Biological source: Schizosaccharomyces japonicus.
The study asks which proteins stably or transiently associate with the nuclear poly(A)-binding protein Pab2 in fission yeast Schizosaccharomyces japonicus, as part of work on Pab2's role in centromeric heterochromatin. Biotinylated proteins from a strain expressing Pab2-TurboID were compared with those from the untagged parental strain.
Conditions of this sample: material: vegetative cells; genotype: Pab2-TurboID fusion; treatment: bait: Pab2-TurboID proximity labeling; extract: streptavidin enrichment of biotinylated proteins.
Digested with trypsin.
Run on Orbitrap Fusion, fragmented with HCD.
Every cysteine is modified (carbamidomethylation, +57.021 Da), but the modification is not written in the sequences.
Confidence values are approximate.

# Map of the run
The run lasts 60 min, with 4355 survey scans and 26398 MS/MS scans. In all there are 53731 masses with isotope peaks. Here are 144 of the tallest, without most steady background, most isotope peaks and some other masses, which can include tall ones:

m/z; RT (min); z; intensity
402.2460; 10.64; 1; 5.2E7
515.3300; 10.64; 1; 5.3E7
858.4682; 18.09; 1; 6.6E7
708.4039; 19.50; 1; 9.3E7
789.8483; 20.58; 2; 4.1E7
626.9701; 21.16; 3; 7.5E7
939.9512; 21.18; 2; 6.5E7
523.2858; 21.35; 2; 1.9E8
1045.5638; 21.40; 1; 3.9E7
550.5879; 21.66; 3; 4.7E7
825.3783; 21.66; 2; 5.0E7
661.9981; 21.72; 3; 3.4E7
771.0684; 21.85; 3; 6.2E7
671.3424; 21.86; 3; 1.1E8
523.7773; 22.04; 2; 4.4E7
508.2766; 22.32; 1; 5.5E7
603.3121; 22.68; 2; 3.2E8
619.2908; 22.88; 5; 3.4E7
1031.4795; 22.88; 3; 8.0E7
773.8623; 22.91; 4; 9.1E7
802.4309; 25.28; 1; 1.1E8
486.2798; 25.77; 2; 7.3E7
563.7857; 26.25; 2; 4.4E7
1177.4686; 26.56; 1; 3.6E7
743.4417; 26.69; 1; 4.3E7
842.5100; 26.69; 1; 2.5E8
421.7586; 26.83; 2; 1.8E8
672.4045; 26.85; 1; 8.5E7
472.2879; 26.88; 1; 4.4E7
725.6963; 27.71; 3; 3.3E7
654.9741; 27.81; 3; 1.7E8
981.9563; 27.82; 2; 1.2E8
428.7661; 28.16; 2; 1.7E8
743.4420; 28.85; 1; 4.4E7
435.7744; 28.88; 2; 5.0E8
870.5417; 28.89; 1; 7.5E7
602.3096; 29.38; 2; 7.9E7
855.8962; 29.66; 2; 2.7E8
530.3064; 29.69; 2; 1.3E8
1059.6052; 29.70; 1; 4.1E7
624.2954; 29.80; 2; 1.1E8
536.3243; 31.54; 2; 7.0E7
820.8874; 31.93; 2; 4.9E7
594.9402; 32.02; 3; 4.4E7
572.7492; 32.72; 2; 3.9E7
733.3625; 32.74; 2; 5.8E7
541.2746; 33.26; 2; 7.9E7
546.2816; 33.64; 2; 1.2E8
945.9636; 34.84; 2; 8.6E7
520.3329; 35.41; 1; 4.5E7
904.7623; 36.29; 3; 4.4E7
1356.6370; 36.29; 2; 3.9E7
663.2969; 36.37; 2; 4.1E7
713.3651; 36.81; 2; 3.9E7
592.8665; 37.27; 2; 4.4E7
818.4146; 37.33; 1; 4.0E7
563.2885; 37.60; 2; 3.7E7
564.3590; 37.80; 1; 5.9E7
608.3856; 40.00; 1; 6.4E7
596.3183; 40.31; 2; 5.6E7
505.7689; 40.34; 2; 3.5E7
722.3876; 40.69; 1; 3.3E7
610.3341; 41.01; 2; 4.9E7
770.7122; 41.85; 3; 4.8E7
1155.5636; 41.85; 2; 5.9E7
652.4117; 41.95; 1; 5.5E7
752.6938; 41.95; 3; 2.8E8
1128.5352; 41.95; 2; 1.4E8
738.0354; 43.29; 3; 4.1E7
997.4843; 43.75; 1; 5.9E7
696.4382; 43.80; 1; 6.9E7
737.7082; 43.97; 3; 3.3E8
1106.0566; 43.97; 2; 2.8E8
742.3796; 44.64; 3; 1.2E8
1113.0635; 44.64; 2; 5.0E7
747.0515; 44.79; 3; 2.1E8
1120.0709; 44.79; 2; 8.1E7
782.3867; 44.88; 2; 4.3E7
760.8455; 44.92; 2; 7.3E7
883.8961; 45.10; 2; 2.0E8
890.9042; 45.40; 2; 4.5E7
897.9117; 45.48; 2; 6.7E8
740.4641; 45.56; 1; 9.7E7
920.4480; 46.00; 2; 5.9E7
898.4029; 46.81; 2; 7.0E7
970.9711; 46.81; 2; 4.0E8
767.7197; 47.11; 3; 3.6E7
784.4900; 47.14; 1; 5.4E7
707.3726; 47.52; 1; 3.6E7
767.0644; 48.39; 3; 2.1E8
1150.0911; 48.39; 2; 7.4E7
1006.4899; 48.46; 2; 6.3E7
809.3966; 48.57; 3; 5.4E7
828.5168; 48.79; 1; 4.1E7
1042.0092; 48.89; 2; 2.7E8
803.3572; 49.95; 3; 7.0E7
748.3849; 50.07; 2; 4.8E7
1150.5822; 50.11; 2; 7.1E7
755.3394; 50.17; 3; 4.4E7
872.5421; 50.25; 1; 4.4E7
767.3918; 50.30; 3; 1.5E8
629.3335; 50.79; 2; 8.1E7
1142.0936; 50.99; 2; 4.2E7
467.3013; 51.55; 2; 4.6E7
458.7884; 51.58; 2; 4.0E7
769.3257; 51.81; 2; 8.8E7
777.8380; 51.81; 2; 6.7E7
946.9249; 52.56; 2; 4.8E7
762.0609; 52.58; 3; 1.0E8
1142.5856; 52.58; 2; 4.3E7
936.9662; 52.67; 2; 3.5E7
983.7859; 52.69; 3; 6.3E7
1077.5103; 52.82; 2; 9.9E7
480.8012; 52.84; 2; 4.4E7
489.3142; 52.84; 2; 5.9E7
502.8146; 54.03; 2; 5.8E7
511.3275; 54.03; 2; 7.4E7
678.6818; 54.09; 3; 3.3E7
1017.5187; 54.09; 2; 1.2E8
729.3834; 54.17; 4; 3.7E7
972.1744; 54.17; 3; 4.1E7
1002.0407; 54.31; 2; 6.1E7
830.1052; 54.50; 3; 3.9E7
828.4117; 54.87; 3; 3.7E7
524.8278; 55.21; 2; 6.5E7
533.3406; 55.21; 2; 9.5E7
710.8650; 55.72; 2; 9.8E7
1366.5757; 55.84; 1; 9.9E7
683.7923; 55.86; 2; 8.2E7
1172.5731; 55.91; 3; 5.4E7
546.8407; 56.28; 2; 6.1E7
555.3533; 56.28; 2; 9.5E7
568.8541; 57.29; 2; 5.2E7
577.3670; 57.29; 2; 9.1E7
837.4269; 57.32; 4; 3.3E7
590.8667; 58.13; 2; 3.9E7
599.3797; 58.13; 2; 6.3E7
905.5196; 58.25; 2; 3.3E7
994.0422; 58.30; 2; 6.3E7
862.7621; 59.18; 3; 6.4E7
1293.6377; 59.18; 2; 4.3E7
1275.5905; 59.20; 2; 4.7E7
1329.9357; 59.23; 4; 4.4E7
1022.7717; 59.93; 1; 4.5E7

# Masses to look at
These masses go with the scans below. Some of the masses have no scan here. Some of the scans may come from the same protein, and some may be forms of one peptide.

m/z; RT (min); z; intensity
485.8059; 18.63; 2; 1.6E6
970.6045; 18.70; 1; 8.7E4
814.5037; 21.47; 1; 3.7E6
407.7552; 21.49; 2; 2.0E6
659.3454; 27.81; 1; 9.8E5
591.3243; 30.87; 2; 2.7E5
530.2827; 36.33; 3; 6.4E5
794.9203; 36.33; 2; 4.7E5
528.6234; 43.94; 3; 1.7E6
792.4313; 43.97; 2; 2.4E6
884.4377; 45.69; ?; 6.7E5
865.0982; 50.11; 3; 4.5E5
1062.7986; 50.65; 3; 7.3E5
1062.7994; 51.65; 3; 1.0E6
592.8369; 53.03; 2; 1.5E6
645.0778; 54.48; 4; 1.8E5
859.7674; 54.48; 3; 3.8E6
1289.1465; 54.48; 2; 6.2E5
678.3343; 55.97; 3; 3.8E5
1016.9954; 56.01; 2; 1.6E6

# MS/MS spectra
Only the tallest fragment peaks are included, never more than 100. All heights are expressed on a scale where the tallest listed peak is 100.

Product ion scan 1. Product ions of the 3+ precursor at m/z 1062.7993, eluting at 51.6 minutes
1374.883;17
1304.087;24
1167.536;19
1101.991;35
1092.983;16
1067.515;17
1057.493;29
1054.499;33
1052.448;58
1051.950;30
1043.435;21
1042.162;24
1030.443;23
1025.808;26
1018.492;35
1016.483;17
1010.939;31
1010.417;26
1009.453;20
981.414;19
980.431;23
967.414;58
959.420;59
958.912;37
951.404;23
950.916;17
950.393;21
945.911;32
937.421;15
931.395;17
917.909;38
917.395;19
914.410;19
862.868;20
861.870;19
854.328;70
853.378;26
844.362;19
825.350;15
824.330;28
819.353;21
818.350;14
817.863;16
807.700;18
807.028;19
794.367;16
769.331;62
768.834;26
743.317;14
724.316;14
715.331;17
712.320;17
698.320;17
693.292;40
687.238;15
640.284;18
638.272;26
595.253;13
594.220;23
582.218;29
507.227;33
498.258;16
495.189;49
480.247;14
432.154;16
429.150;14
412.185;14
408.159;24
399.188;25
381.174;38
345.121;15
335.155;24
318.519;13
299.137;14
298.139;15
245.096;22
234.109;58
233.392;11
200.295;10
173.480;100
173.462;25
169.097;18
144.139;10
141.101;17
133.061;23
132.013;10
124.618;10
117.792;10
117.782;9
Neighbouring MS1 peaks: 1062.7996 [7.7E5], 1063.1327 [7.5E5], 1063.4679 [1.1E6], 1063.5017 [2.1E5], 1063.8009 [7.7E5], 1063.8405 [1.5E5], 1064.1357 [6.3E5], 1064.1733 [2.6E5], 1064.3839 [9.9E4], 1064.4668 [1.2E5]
What each peak is: 133.061 y1 +N, 234.109 y2 +T, 335.155 y3 +T, 495.189 y4 +C, 582.218 y5 +S, 854.328 y8 +SNA, 967.414 y9 +I, 1167.536 y11 +TV, 594.220 b5, 693.292 b6 +V, 824.330 b7 +M, 980.431 b9 +GV, 861.870 b15++, 945.911 b17++ +PA, 1010.417 b18++ +E, 950.393 y9-NH3, 1051.950 b19-H2O++, 1052.448 b19-NH3++, 1101.991 b20-NH3++, 298.139 PAE internal, 399.188 PAET internal, 408.159 PM(ox)Y internal, 412.185 NPAE internal, 498.258 PAETV internal, 507.227 PM(ox)YV internal, 638.272 PM(ox)YVM internal, 951.404 y9-NH3 M+1
Assignment: DAPM(ox)YVMGVNHTEFNPAETVISNASCTTN, probability 0.99
From: Glyceraldehyde-3-phosphate dehydrogenase (SJAG_06622, T0S0Y2)

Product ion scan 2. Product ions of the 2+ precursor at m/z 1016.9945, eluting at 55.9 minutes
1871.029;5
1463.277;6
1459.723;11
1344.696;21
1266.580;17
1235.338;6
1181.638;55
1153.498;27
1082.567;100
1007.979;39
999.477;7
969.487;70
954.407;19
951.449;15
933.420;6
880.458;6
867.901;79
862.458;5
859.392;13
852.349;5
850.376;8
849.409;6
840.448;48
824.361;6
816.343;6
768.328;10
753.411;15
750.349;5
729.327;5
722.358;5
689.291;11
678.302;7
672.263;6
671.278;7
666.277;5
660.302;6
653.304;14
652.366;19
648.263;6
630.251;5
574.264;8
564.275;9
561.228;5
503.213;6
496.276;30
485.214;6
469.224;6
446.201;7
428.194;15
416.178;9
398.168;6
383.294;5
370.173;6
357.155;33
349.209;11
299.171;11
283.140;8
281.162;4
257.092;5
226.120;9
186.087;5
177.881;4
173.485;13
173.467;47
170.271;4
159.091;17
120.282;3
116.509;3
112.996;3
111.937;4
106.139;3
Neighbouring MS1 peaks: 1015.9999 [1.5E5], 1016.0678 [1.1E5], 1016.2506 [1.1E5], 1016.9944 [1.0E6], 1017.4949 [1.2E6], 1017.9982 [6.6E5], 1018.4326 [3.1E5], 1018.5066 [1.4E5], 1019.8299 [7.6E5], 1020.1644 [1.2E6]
What each peak is: 349.209 y3 +TTK, 496.276 y4 +F, 652.366 y6 +GV, 753.411 y7 +T, 840.448 y8 +S, 969.487 y9 +E, 1082.567 y10 +I, 1181.638 y11 +V, 1344.696 y12 +Y, 1459.723 y13 +D, 880.458 y17++, 446.201 b4, 574.264 b6 +GA, 689.291 b7 +D, 852.349 b8 +Y, 357.155 b3-H2O, 428.194 b4-H2O, 485.214 b5-H2O, 671.278 b7-H2O, 933.420 b9-H2O, 824.361 a8, 1007.979 p-H2O++, 159.091 immonium W
Assignment: WSTAGADYVIESTGVFTTK, probability 0.99
From: Glyceraldehyde-3-phosphate dehydrogenase (SJAG_06622, T0S0Y2)
Further peaks fit a co-eluting peptide: QGLPQGWLAQWDSNYNR, charge 2, m/z 1016.98; its peaks: 186.087 b2, 299.171 b3, 768.328 y6, 954.407 y7, 1153.498 y9, 1266.580 y10

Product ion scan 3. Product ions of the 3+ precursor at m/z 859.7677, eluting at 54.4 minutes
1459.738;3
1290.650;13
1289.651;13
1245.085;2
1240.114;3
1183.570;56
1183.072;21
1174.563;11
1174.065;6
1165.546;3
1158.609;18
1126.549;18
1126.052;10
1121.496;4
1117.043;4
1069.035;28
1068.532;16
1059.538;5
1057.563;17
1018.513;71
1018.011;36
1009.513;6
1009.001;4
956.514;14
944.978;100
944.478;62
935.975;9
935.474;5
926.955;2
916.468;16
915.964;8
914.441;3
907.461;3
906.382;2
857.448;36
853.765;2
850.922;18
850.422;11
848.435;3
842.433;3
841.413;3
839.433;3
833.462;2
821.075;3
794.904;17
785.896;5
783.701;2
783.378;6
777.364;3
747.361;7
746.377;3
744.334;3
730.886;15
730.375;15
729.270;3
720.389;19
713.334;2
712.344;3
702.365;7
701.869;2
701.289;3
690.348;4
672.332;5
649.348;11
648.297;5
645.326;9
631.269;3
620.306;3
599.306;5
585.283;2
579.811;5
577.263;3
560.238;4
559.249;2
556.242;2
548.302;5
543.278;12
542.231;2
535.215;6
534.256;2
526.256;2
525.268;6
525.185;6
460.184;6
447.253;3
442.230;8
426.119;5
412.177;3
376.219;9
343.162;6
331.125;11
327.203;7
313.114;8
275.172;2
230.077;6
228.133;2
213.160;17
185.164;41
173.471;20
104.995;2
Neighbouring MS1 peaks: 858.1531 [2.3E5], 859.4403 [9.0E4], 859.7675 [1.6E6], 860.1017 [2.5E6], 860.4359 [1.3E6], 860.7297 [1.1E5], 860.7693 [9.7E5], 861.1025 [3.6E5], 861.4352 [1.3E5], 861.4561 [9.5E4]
What each peak is: 275.172 y2 +QK, 376.219 y3 +T, 447.253 y4 +A, 548.302 y5 +T, 649.348 y6 +T, 720.389 y7 +A, 857.448 y8 +H, 956.514 y9 +V, 1057.563 y10 +T, 1158.609 y11 +T, 579.811 y11++, 1289.651 y12 +M, 645.326 y12++, 701.869 y13++ +L, 1459.738 y14 +G, 730.375 y14++, 794.904 y15++ +E, 915.964 y17++ +IE, 944.478 y18++ +G, 1018.011 y19++ +F, 1068.532 y20++ +T, 1126.052 y21++ +D, 1183.072 y22++ +N, 213.160 b2 +VI, 327.203 b3 +N, 442.230 b4 +D, 543.278 b5 +T, 690.348 b6 +F, 747.361 b7 +G, 839.433 y8-H2O, 785.896 y15-H2O++, 850.422 y16-H2O++, 850.922 y16-NH3++, 907.461 y17-NH3++, 935.474 y18-H2O++, 935.975 y18-NH3++, 1009.001 y19-H2O++, 1059.538 y20-H2O++, 1117.043 y21-H2O++, 1174.065 y22-H2O++, 1174.563 y22-NH3++, 525.268 b5-H2O, 526.256 b5-NH3, 672.332 b6-H2O, 842.433 b8-H2O, 185.164 a2, 853.765 p-H2O+++, 228.133 IN internal, 230.077 ND internal, 313.114 NDT-H2O internal, 331.125 NDT internal, 343.162 IND internal, 916.468 y17++ M+1, 944.978 y18++ M+1, 1018.513 y19++ M+1, 1069.035 y20++ M+1, 1126.549 y21++ M+1, 1183.570 y22++ M+1, 1290.650 y12 M+1
Assignment: VINDTFGIEEGLMTTVHATTATQK, probability 0.99
From: Glyceraldehyde-3-phosphate dehydrogenase (SJAG_06622, T0S0Y2)

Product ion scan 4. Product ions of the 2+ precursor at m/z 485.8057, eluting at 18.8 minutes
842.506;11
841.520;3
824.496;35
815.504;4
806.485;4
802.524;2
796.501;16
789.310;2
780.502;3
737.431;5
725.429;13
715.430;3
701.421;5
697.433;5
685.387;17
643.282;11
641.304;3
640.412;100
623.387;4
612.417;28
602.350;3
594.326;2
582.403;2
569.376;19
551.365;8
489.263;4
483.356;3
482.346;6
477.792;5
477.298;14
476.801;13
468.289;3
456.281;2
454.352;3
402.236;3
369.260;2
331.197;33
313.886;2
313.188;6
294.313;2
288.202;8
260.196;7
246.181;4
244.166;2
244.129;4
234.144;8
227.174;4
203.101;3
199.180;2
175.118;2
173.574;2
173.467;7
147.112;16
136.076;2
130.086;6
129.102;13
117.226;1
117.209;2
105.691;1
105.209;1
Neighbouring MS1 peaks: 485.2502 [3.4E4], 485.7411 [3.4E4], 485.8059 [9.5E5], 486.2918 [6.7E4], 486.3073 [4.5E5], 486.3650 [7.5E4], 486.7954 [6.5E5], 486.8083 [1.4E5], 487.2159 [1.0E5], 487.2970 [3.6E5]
What each peak is: 147.112 y1 +K, 234.144 y2 +S, 331.197 y3 +P, 402.236 y4 +A, 489.263 y5 +S, 602.350 y6 +I, 715.430 y7 +I, 369.260 b3 +RVI, 482.346 b4 +I, 569.376 b5 +S, 640.412 b6 +A, 824.496 b8 +PS, 129.102 y1-H2O, 130.086 y1-NH3, 313.188 y3-H2O, 551.365 b5-H2O, 623.387 b6-NH3, 806.485 b8-H2O, 454.352 a4, 612.417 a6, 796.501 a8, 476.801 p-H2O++, 199.180 II-CO internal, 227.174 II internal, 477.298 p-H2O++ M+1
Assignment: RVIISAPSK, probability 0.99
From: Glyceraldehyde-3-phosphate dehydrogenase (SJAG_06622, T0S0Y2)

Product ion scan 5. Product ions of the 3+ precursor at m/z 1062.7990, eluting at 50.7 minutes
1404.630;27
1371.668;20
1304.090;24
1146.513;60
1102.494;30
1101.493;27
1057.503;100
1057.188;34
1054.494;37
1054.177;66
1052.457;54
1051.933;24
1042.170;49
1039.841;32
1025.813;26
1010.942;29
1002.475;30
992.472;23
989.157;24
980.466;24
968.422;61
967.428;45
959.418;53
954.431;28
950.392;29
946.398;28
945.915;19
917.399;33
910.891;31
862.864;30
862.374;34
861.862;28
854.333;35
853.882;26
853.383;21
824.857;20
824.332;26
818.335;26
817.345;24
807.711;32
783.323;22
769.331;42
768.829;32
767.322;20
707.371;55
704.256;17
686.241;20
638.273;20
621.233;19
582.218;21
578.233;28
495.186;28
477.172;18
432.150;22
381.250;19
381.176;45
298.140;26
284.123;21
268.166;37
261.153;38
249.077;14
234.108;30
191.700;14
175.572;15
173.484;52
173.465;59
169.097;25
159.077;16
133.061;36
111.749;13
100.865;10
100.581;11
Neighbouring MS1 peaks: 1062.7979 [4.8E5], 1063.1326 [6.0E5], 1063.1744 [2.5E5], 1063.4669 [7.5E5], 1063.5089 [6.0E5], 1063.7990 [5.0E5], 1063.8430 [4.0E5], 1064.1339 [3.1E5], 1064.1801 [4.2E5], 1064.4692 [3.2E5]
The same precursor as scan 1. A modification may sit on another residue here, which would move the fragments between the two sites. Shared peaks include that scan's b7, b15++, b17++, y1, y2, y4, y5 and y8.
What each peak is: 133.061 y1 +N, 234.108 y2 +T, 495.186 y4 +CT, 582.218 y5 +S, 854.333 y8 +SNA, 968.422 y26+++, 284.123 b3 +DAP, 578.233 b5 +MY, 824.332 b7 +VM(ox), 861.862 b15++, 945.915 b17++ +PA, 477.172 y4-H2O, 950.392 y9-NH3, 1101.493 b20-H2O++, 159.077 a2, 298.140 PAE internal
Assignment: DAPMYVM(ox)GVNHTEFNPAETVISNASCTTN, probability 0.85; another sequence or form, probability 0.15
From: Glyceraldehyde-3-phosphate dehydrogenase (SJAG_06622, T0S0Y2)

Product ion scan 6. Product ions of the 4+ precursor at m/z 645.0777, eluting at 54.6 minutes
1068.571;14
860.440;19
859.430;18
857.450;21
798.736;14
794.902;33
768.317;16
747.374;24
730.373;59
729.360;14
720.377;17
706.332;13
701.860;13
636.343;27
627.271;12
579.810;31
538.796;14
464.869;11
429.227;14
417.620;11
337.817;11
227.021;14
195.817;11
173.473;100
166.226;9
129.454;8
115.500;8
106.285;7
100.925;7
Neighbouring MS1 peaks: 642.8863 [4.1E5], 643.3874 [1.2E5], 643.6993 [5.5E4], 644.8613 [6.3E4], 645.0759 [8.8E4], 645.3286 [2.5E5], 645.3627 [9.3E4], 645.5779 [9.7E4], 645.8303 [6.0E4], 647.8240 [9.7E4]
Same neutral mass as scan 3, at another charge and at about the same time. The peaks in common include that scan's b7, y7, y8, y11++, y13++, y14++ and y15++.
What each peak is: 720.377 y7, 857.450 y8 +H, 429.227 y8++, 579.810 y11++ +TTV, 701.860 y13++ +LM, 730.373 y14++ +G, 794.902 y15++ +E, 859.430 y16++ +E, 747.374 b7, 860.440 b8 +I, 729.360 b7-H2O
Assignment: VINDTFGIEEGLMTTVHATTATQK, probability 0.90
From: Glyceraldehyde-3-phosphate dehydrogenase (SJAG_06622, T0S0Y2)

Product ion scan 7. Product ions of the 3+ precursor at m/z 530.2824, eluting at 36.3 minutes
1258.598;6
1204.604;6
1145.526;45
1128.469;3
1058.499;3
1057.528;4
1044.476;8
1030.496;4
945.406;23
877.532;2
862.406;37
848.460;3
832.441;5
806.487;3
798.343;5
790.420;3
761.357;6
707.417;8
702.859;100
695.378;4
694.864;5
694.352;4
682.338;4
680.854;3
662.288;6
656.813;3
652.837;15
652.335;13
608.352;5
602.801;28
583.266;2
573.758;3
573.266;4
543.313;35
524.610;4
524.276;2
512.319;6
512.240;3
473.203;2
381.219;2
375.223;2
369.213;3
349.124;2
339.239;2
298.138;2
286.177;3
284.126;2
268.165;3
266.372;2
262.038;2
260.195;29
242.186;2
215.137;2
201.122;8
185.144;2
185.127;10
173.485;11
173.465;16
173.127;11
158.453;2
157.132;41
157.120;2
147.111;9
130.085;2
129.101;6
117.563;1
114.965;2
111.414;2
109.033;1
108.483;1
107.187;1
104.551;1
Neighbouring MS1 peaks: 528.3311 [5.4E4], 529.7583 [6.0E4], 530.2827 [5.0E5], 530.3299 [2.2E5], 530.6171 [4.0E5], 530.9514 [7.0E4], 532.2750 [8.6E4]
What each peak is: 147.111 y1 +K, 260.195 y2 +I, 375.223 y3 +D, 543.313 y5 +PA, 1057.528 y9, 1204.604 y10 +F, 602.801 y10++, 652.335 y11++ +V, 702.859 y12++ +T, 185.127 b2 +AI, 286.177 b3 +T, 129.101 y1-H2O, 130.085 y1-NH3, 242.186 y2-H2O, 694.352 y12-NH3++, 268.165 b3-H2O, 656.813 b12-NH3++, 157.132 a2, 524.276 p-H2O+++, 524.610 p-NH3+++, 173.127 TV-CO internal, 201.122 TV internal, 215.137 IT internal, 284.126 DPA internal, 652.837 y11++ M+1
Assignment: AITVFNERDPADIK, probability 0.99
From: Glyceraldehyde-3-phosphate dehydrogenase (SJAG_06622, T0S0Y2)

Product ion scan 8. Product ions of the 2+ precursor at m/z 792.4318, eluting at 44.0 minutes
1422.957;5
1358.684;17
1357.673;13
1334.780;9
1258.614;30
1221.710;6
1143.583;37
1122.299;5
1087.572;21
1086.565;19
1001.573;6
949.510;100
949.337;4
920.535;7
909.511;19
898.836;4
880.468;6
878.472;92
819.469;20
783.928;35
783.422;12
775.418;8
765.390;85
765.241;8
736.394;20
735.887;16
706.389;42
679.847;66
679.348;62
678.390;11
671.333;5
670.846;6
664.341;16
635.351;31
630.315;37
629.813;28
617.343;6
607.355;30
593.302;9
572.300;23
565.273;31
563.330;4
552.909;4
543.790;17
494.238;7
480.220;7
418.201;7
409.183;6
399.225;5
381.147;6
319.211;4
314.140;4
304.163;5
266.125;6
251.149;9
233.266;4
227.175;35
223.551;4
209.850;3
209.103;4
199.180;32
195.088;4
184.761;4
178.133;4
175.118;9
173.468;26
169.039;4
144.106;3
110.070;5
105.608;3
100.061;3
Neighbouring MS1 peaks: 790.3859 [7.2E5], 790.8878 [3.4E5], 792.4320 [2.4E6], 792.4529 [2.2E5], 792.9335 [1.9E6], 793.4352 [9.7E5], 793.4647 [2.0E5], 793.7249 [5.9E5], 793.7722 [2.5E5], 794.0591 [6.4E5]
What each peak is: 175.118 y1 +R, 304.163 y2 +E, 418.201 y3 +N, 565.273 y4 +F, 664.341 y5 +V, 765.390 y6 +T, 878.472 y7 +I, 949.510 y8 +A, 1086.565 y9 +H, 543.790 y9++, 1143.583 y10 +G, 572.300 y10++, 1258.614 y11 +D, 629.813 y11++, 1357.673 y12 +V, 679.348 y12++, 735.887 y13++ +I, 227.175 b2 +LI, 635.351 b6, 706.389 b7 +A, 819.469 b8 +I, 617.343 b6-H2O, 1001.573 b10-H2O, 199.180 a2, 607.355 a6, 678.390 a7, 783.422 p-H2O++, 783.928 p-NH3++, 195.088 GH internal, 209.103 HA internal, 266.125 GHA internal, 409.183 VDGH internal, 110.070 immonium H, 630.315 y11++ M+1, 679.847 y12++ M+1, 736.394 y13++ M+1, 1087.572 y9 M+1, 1358.684 y12 M+1
Assignment: LIVDGHAITVFNER, probability 0.99
From: Glyceraldehyde-3-phosphate dehydrogenase (SJAG_06622, T0S0Y2)

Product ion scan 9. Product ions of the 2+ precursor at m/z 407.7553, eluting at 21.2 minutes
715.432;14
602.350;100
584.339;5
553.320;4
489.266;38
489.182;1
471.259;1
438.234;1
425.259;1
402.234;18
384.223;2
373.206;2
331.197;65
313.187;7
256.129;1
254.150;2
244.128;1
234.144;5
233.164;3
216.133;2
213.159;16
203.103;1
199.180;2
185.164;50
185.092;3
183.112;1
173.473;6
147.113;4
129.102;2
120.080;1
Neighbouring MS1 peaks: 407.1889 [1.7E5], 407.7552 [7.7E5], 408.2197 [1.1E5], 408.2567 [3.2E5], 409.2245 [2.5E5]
Against scan 4, this peptide measures about 156.10 Da lighter. Recurring here: scan 4's y1, y2, y3, y4, y5, y6 and y7. Moved by the same mass: that scan's b3 to 213.159 (b2 here).
What each peak is: 147.113 y1 +K, 234.144 y2 +S, 331.197 y3 +P, 402.234 y4 +A, 489.266 y5 +S, 602.350 y6 +I, 715.432 y7 +I, 213.159 b2 +VI, 129.102 y1-H2O, 216.133 y2-H2O, 313.187 y3-H2O, 384.223 y4-H2O, 471.259 y5-H2O, 584.339 y6-H2O, 185.164 a2, 185.092 PS internal, 256.129 SAP internal
Assignment: VIISAPSK, probability 0.99
From: Glyceraldehyde-3-phosphate dehydrogenase (SJAG_06622, T0S0Y2)

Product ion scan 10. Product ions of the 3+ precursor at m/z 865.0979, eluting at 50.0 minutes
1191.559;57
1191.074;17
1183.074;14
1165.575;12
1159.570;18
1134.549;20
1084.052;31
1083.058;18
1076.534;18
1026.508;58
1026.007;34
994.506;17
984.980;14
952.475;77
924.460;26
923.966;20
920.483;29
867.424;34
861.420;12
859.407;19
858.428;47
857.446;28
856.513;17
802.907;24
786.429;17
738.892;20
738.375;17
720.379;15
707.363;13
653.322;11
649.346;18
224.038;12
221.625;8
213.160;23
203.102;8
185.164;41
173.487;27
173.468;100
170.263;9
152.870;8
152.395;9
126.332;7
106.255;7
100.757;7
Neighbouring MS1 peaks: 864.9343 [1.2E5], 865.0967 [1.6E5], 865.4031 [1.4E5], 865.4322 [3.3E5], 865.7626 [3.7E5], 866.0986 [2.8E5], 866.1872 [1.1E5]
Against scan 6, the neutral mass is about 15.99 Da heavier. Recurring here: scan 6's y7 and y8. Shifted by that mass, divided by the ion's charge: scan 6's y14++ to 738.375, y15++ to 802.907, y16++ to 867.424.
What each peak is: 649.346 y6, 720.379 y7 +A, 857.446 y8 +H, 653.322 y12++, 738.375 y14++ +GL, 802.907 y15++ +E, 867.424 y16++ +E, 923.966 y17++ +I, 952.475 y18++ +G, 1026.007 y19++ +F, 1076.534 y20++ +T, 1191.074 y22++ +ND, 213.160 b2 +VI, 858.428 y16-H2O++, 185.164 a2, 203.102 TT internal, 924.460 y17++ M+1, 1026.508 y19++ M+1
Assignment: VINDTFGIEEGLM(ox)TTVHATTATQK, probability 0.99
From: Glyceraldehyde-3-phosphate dehydrogenase (SJAG_06622, T0S0Y2)

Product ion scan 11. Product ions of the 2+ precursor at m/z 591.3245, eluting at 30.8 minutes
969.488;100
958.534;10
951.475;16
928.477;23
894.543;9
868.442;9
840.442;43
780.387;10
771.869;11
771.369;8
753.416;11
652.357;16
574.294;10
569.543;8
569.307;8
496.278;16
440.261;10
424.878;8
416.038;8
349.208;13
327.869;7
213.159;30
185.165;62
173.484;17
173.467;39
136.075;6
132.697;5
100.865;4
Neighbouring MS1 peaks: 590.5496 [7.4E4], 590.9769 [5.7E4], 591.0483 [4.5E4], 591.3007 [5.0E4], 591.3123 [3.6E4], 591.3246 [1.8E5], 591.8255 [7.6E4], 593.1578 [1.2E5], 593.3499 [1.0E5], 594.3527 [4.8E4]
Against scan 2, this peptide measures about 851.34 Da lighter. Shared peaks include scan 2's y3, y4, y6, y7, y8 and y9.
What each peak is: 349.208 y3 +TTK, 496.278 y4 +F, 652.357 y6 +GV, 753.416 y7 +T, 840.442 y8 +S, 969.488 y9 +E, 213.159 b2 +VI, 951.475 y9-H2O, 185.165 a2
Assignment: VIESTGVFTTK, probability 0.99
From: Glyceraldehyde-3-phosphate dehydrogenase (SJAG_06622, T0S0Y2)

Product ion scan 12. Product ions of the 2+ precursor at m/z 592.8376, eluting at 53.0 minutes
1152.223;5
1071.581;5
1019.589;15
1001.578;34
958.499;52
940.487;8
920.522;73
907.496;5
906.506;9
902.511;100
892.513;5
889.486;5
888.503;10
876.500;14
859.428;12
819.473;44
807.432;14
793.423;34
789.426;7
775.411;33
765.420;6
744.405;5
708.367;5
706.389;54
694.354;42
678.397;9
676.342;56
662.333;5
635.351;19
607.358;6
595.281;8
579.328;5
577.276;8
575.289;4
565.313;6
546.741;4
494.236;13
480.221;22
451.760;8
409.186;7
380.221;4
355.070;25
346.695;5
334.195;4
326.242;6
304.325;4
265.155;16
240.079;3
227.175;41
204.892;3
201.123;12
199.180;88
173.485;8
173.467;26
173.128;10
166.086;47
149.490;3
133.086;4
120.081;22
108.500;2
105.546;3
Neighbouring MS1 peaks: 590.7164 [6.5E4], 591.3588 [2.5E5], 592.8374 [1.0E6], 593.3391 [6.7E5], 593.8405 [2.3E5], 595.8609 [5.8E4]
Compared with scan 8, this peptide measures about 399.19 Da lighter. The peaks in common include scan 8's b2, b6, b7 and b8. Shifted by that mass: that scan's y4 to 166.086 (y1 here), y5 to 265.155 (y2 here), y10 to 744.405 (y7 here), y11 to 859.428 (y8 here), y12 to 958.499 (y9 here).
What each peak is: 166.086 y1 +F, 265.155 y2 +V, 744.405 y7, 859.428 y8 +D, 958.499 y9 +V, 1071.581 y10 +I, 227.175 b2 +LI, 326.242 b3 +V, 635.351 b6 +DGH, 706.389 b7 +A, 819.473 b8 +I, 920.522 b9 +T, 1019.589 b10 +V, 940.487 y9-H2O, 902.511 b9-H2O, 451.760 b9-H2O++, 1001.578 b10-H2O, 199.180 a2, 607.358 a6, 678.397 a7, 173.128 TV-CO internal, 201.123 TV internal, 409.186 VDGH internal, 120.081 immonium F
Assignment: LIVDGHAITVF, probability 0.99
From: Glyceraldehyde-3-phosphate dehydrogenase (SJAG_06622, T0S0Y2)

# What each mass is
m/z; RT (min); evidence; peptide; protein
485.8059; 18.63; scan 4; RVIISAPSK; Glyceraldehyde-3-phosphate dehydrogenase (T0S0Y2)
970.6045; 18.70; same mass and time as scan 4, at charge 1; RVIISAPSK; Glyceraldehyde-3-phosphate dehydrogenase (T0S0Y2)
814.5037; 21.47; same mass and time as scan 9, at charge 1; VIISAPSK; Glyceraldehyde-3-phosphate dehydrogenase (T0S0Y2)
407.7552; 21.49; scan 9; VIISAPSK; Glyceraldehyde-3-phosphate dehydrogenase (T0S0Y2)
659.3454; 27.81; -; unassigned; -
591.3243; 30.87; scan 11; VIESTGVFTTK; Glyceraldehyde-3-phosphate dehydrogenase (T0S0Y2)
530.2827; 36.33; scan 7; AITVFNERDPADIK; Glyceraldehyde-3-phosphate dehydrogenase (T0S0Y2)
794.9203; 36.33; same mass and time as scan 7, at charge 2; AITVFNERDPADIK; Glyceraldehyde-3-phosphate dehydrogenase (T0S0Y2)
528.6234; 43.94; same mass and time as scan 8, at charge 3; LIVDGHAITVFNER; Glyceraldehyde-3-phosphate dehydrogenase (T0S0Y2)
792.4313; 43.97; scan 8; LIVDGHAITVFNER; Glyceraldehyde-3-phosphate dehydrogenase (T0S0Y2)
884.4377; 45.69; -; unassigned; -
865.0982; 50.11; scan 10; VINDTFGIEEGLM(ox)TTVHATTATQK; Glyceraldehyde-3-phosphate dehydrogenase (T0S0Y2)
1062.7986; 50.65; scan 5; DAPMYVM(ox)GVNHTEFNPAETVISNASCTTN; Glyceraldehyde-3-phosphate dehydrogenase (T0S0Y2)
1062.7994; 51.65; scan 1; DAPM(ox)YVMGVNHTEFNPAETVISNASCTTN; Glyceraldehyde-3-phosphate dehydrogenase (T0S0Y2)
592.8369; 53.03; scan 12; LIVDGHAITVF; Glyceraldehyde-3-phosphate dehydrogenase (T0S0Y2)
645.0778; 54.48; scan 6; VINDTFGIEEGLMTTVHATTATQK; Glyceraldehyde-3-phosphate dehydrogenase (T0S0Y2)
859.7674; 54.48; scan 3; VINDTFGIEEGLMTTVHATTATQK; Glyceraldehyde-3-phosphate dehydrogenase (T0S0Y2)
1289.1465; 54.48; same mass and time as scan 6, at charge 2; VINDTFGIEEGLMTTVHATTATQK; Glyceraldehyde-3-phosphate dehydrogenase (T0S0Y2)
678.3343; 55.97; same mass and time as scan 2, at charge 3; WSTAGADYVIESTGVFTTK; Glyceraldehyde-3-phosphate dehydrogenase (T0S0Y2)
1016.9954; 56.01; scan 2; WSTAGADYVIESTGVFTTK; Glyceraldehyde-3-phosphate dehydrogenase (T0S0Y2)

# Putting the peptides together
- Scans 1, 2, 3, 4, 5, 6, 7, 8, 9, 10, 11 and 12: 9 peptides of Glyceraldehyde-3-phosphate dehydrogenase (SJAG_06622, T0S0Y2). These scans cover residues 67-105, 118-155 and 163-186 of its 336 residues.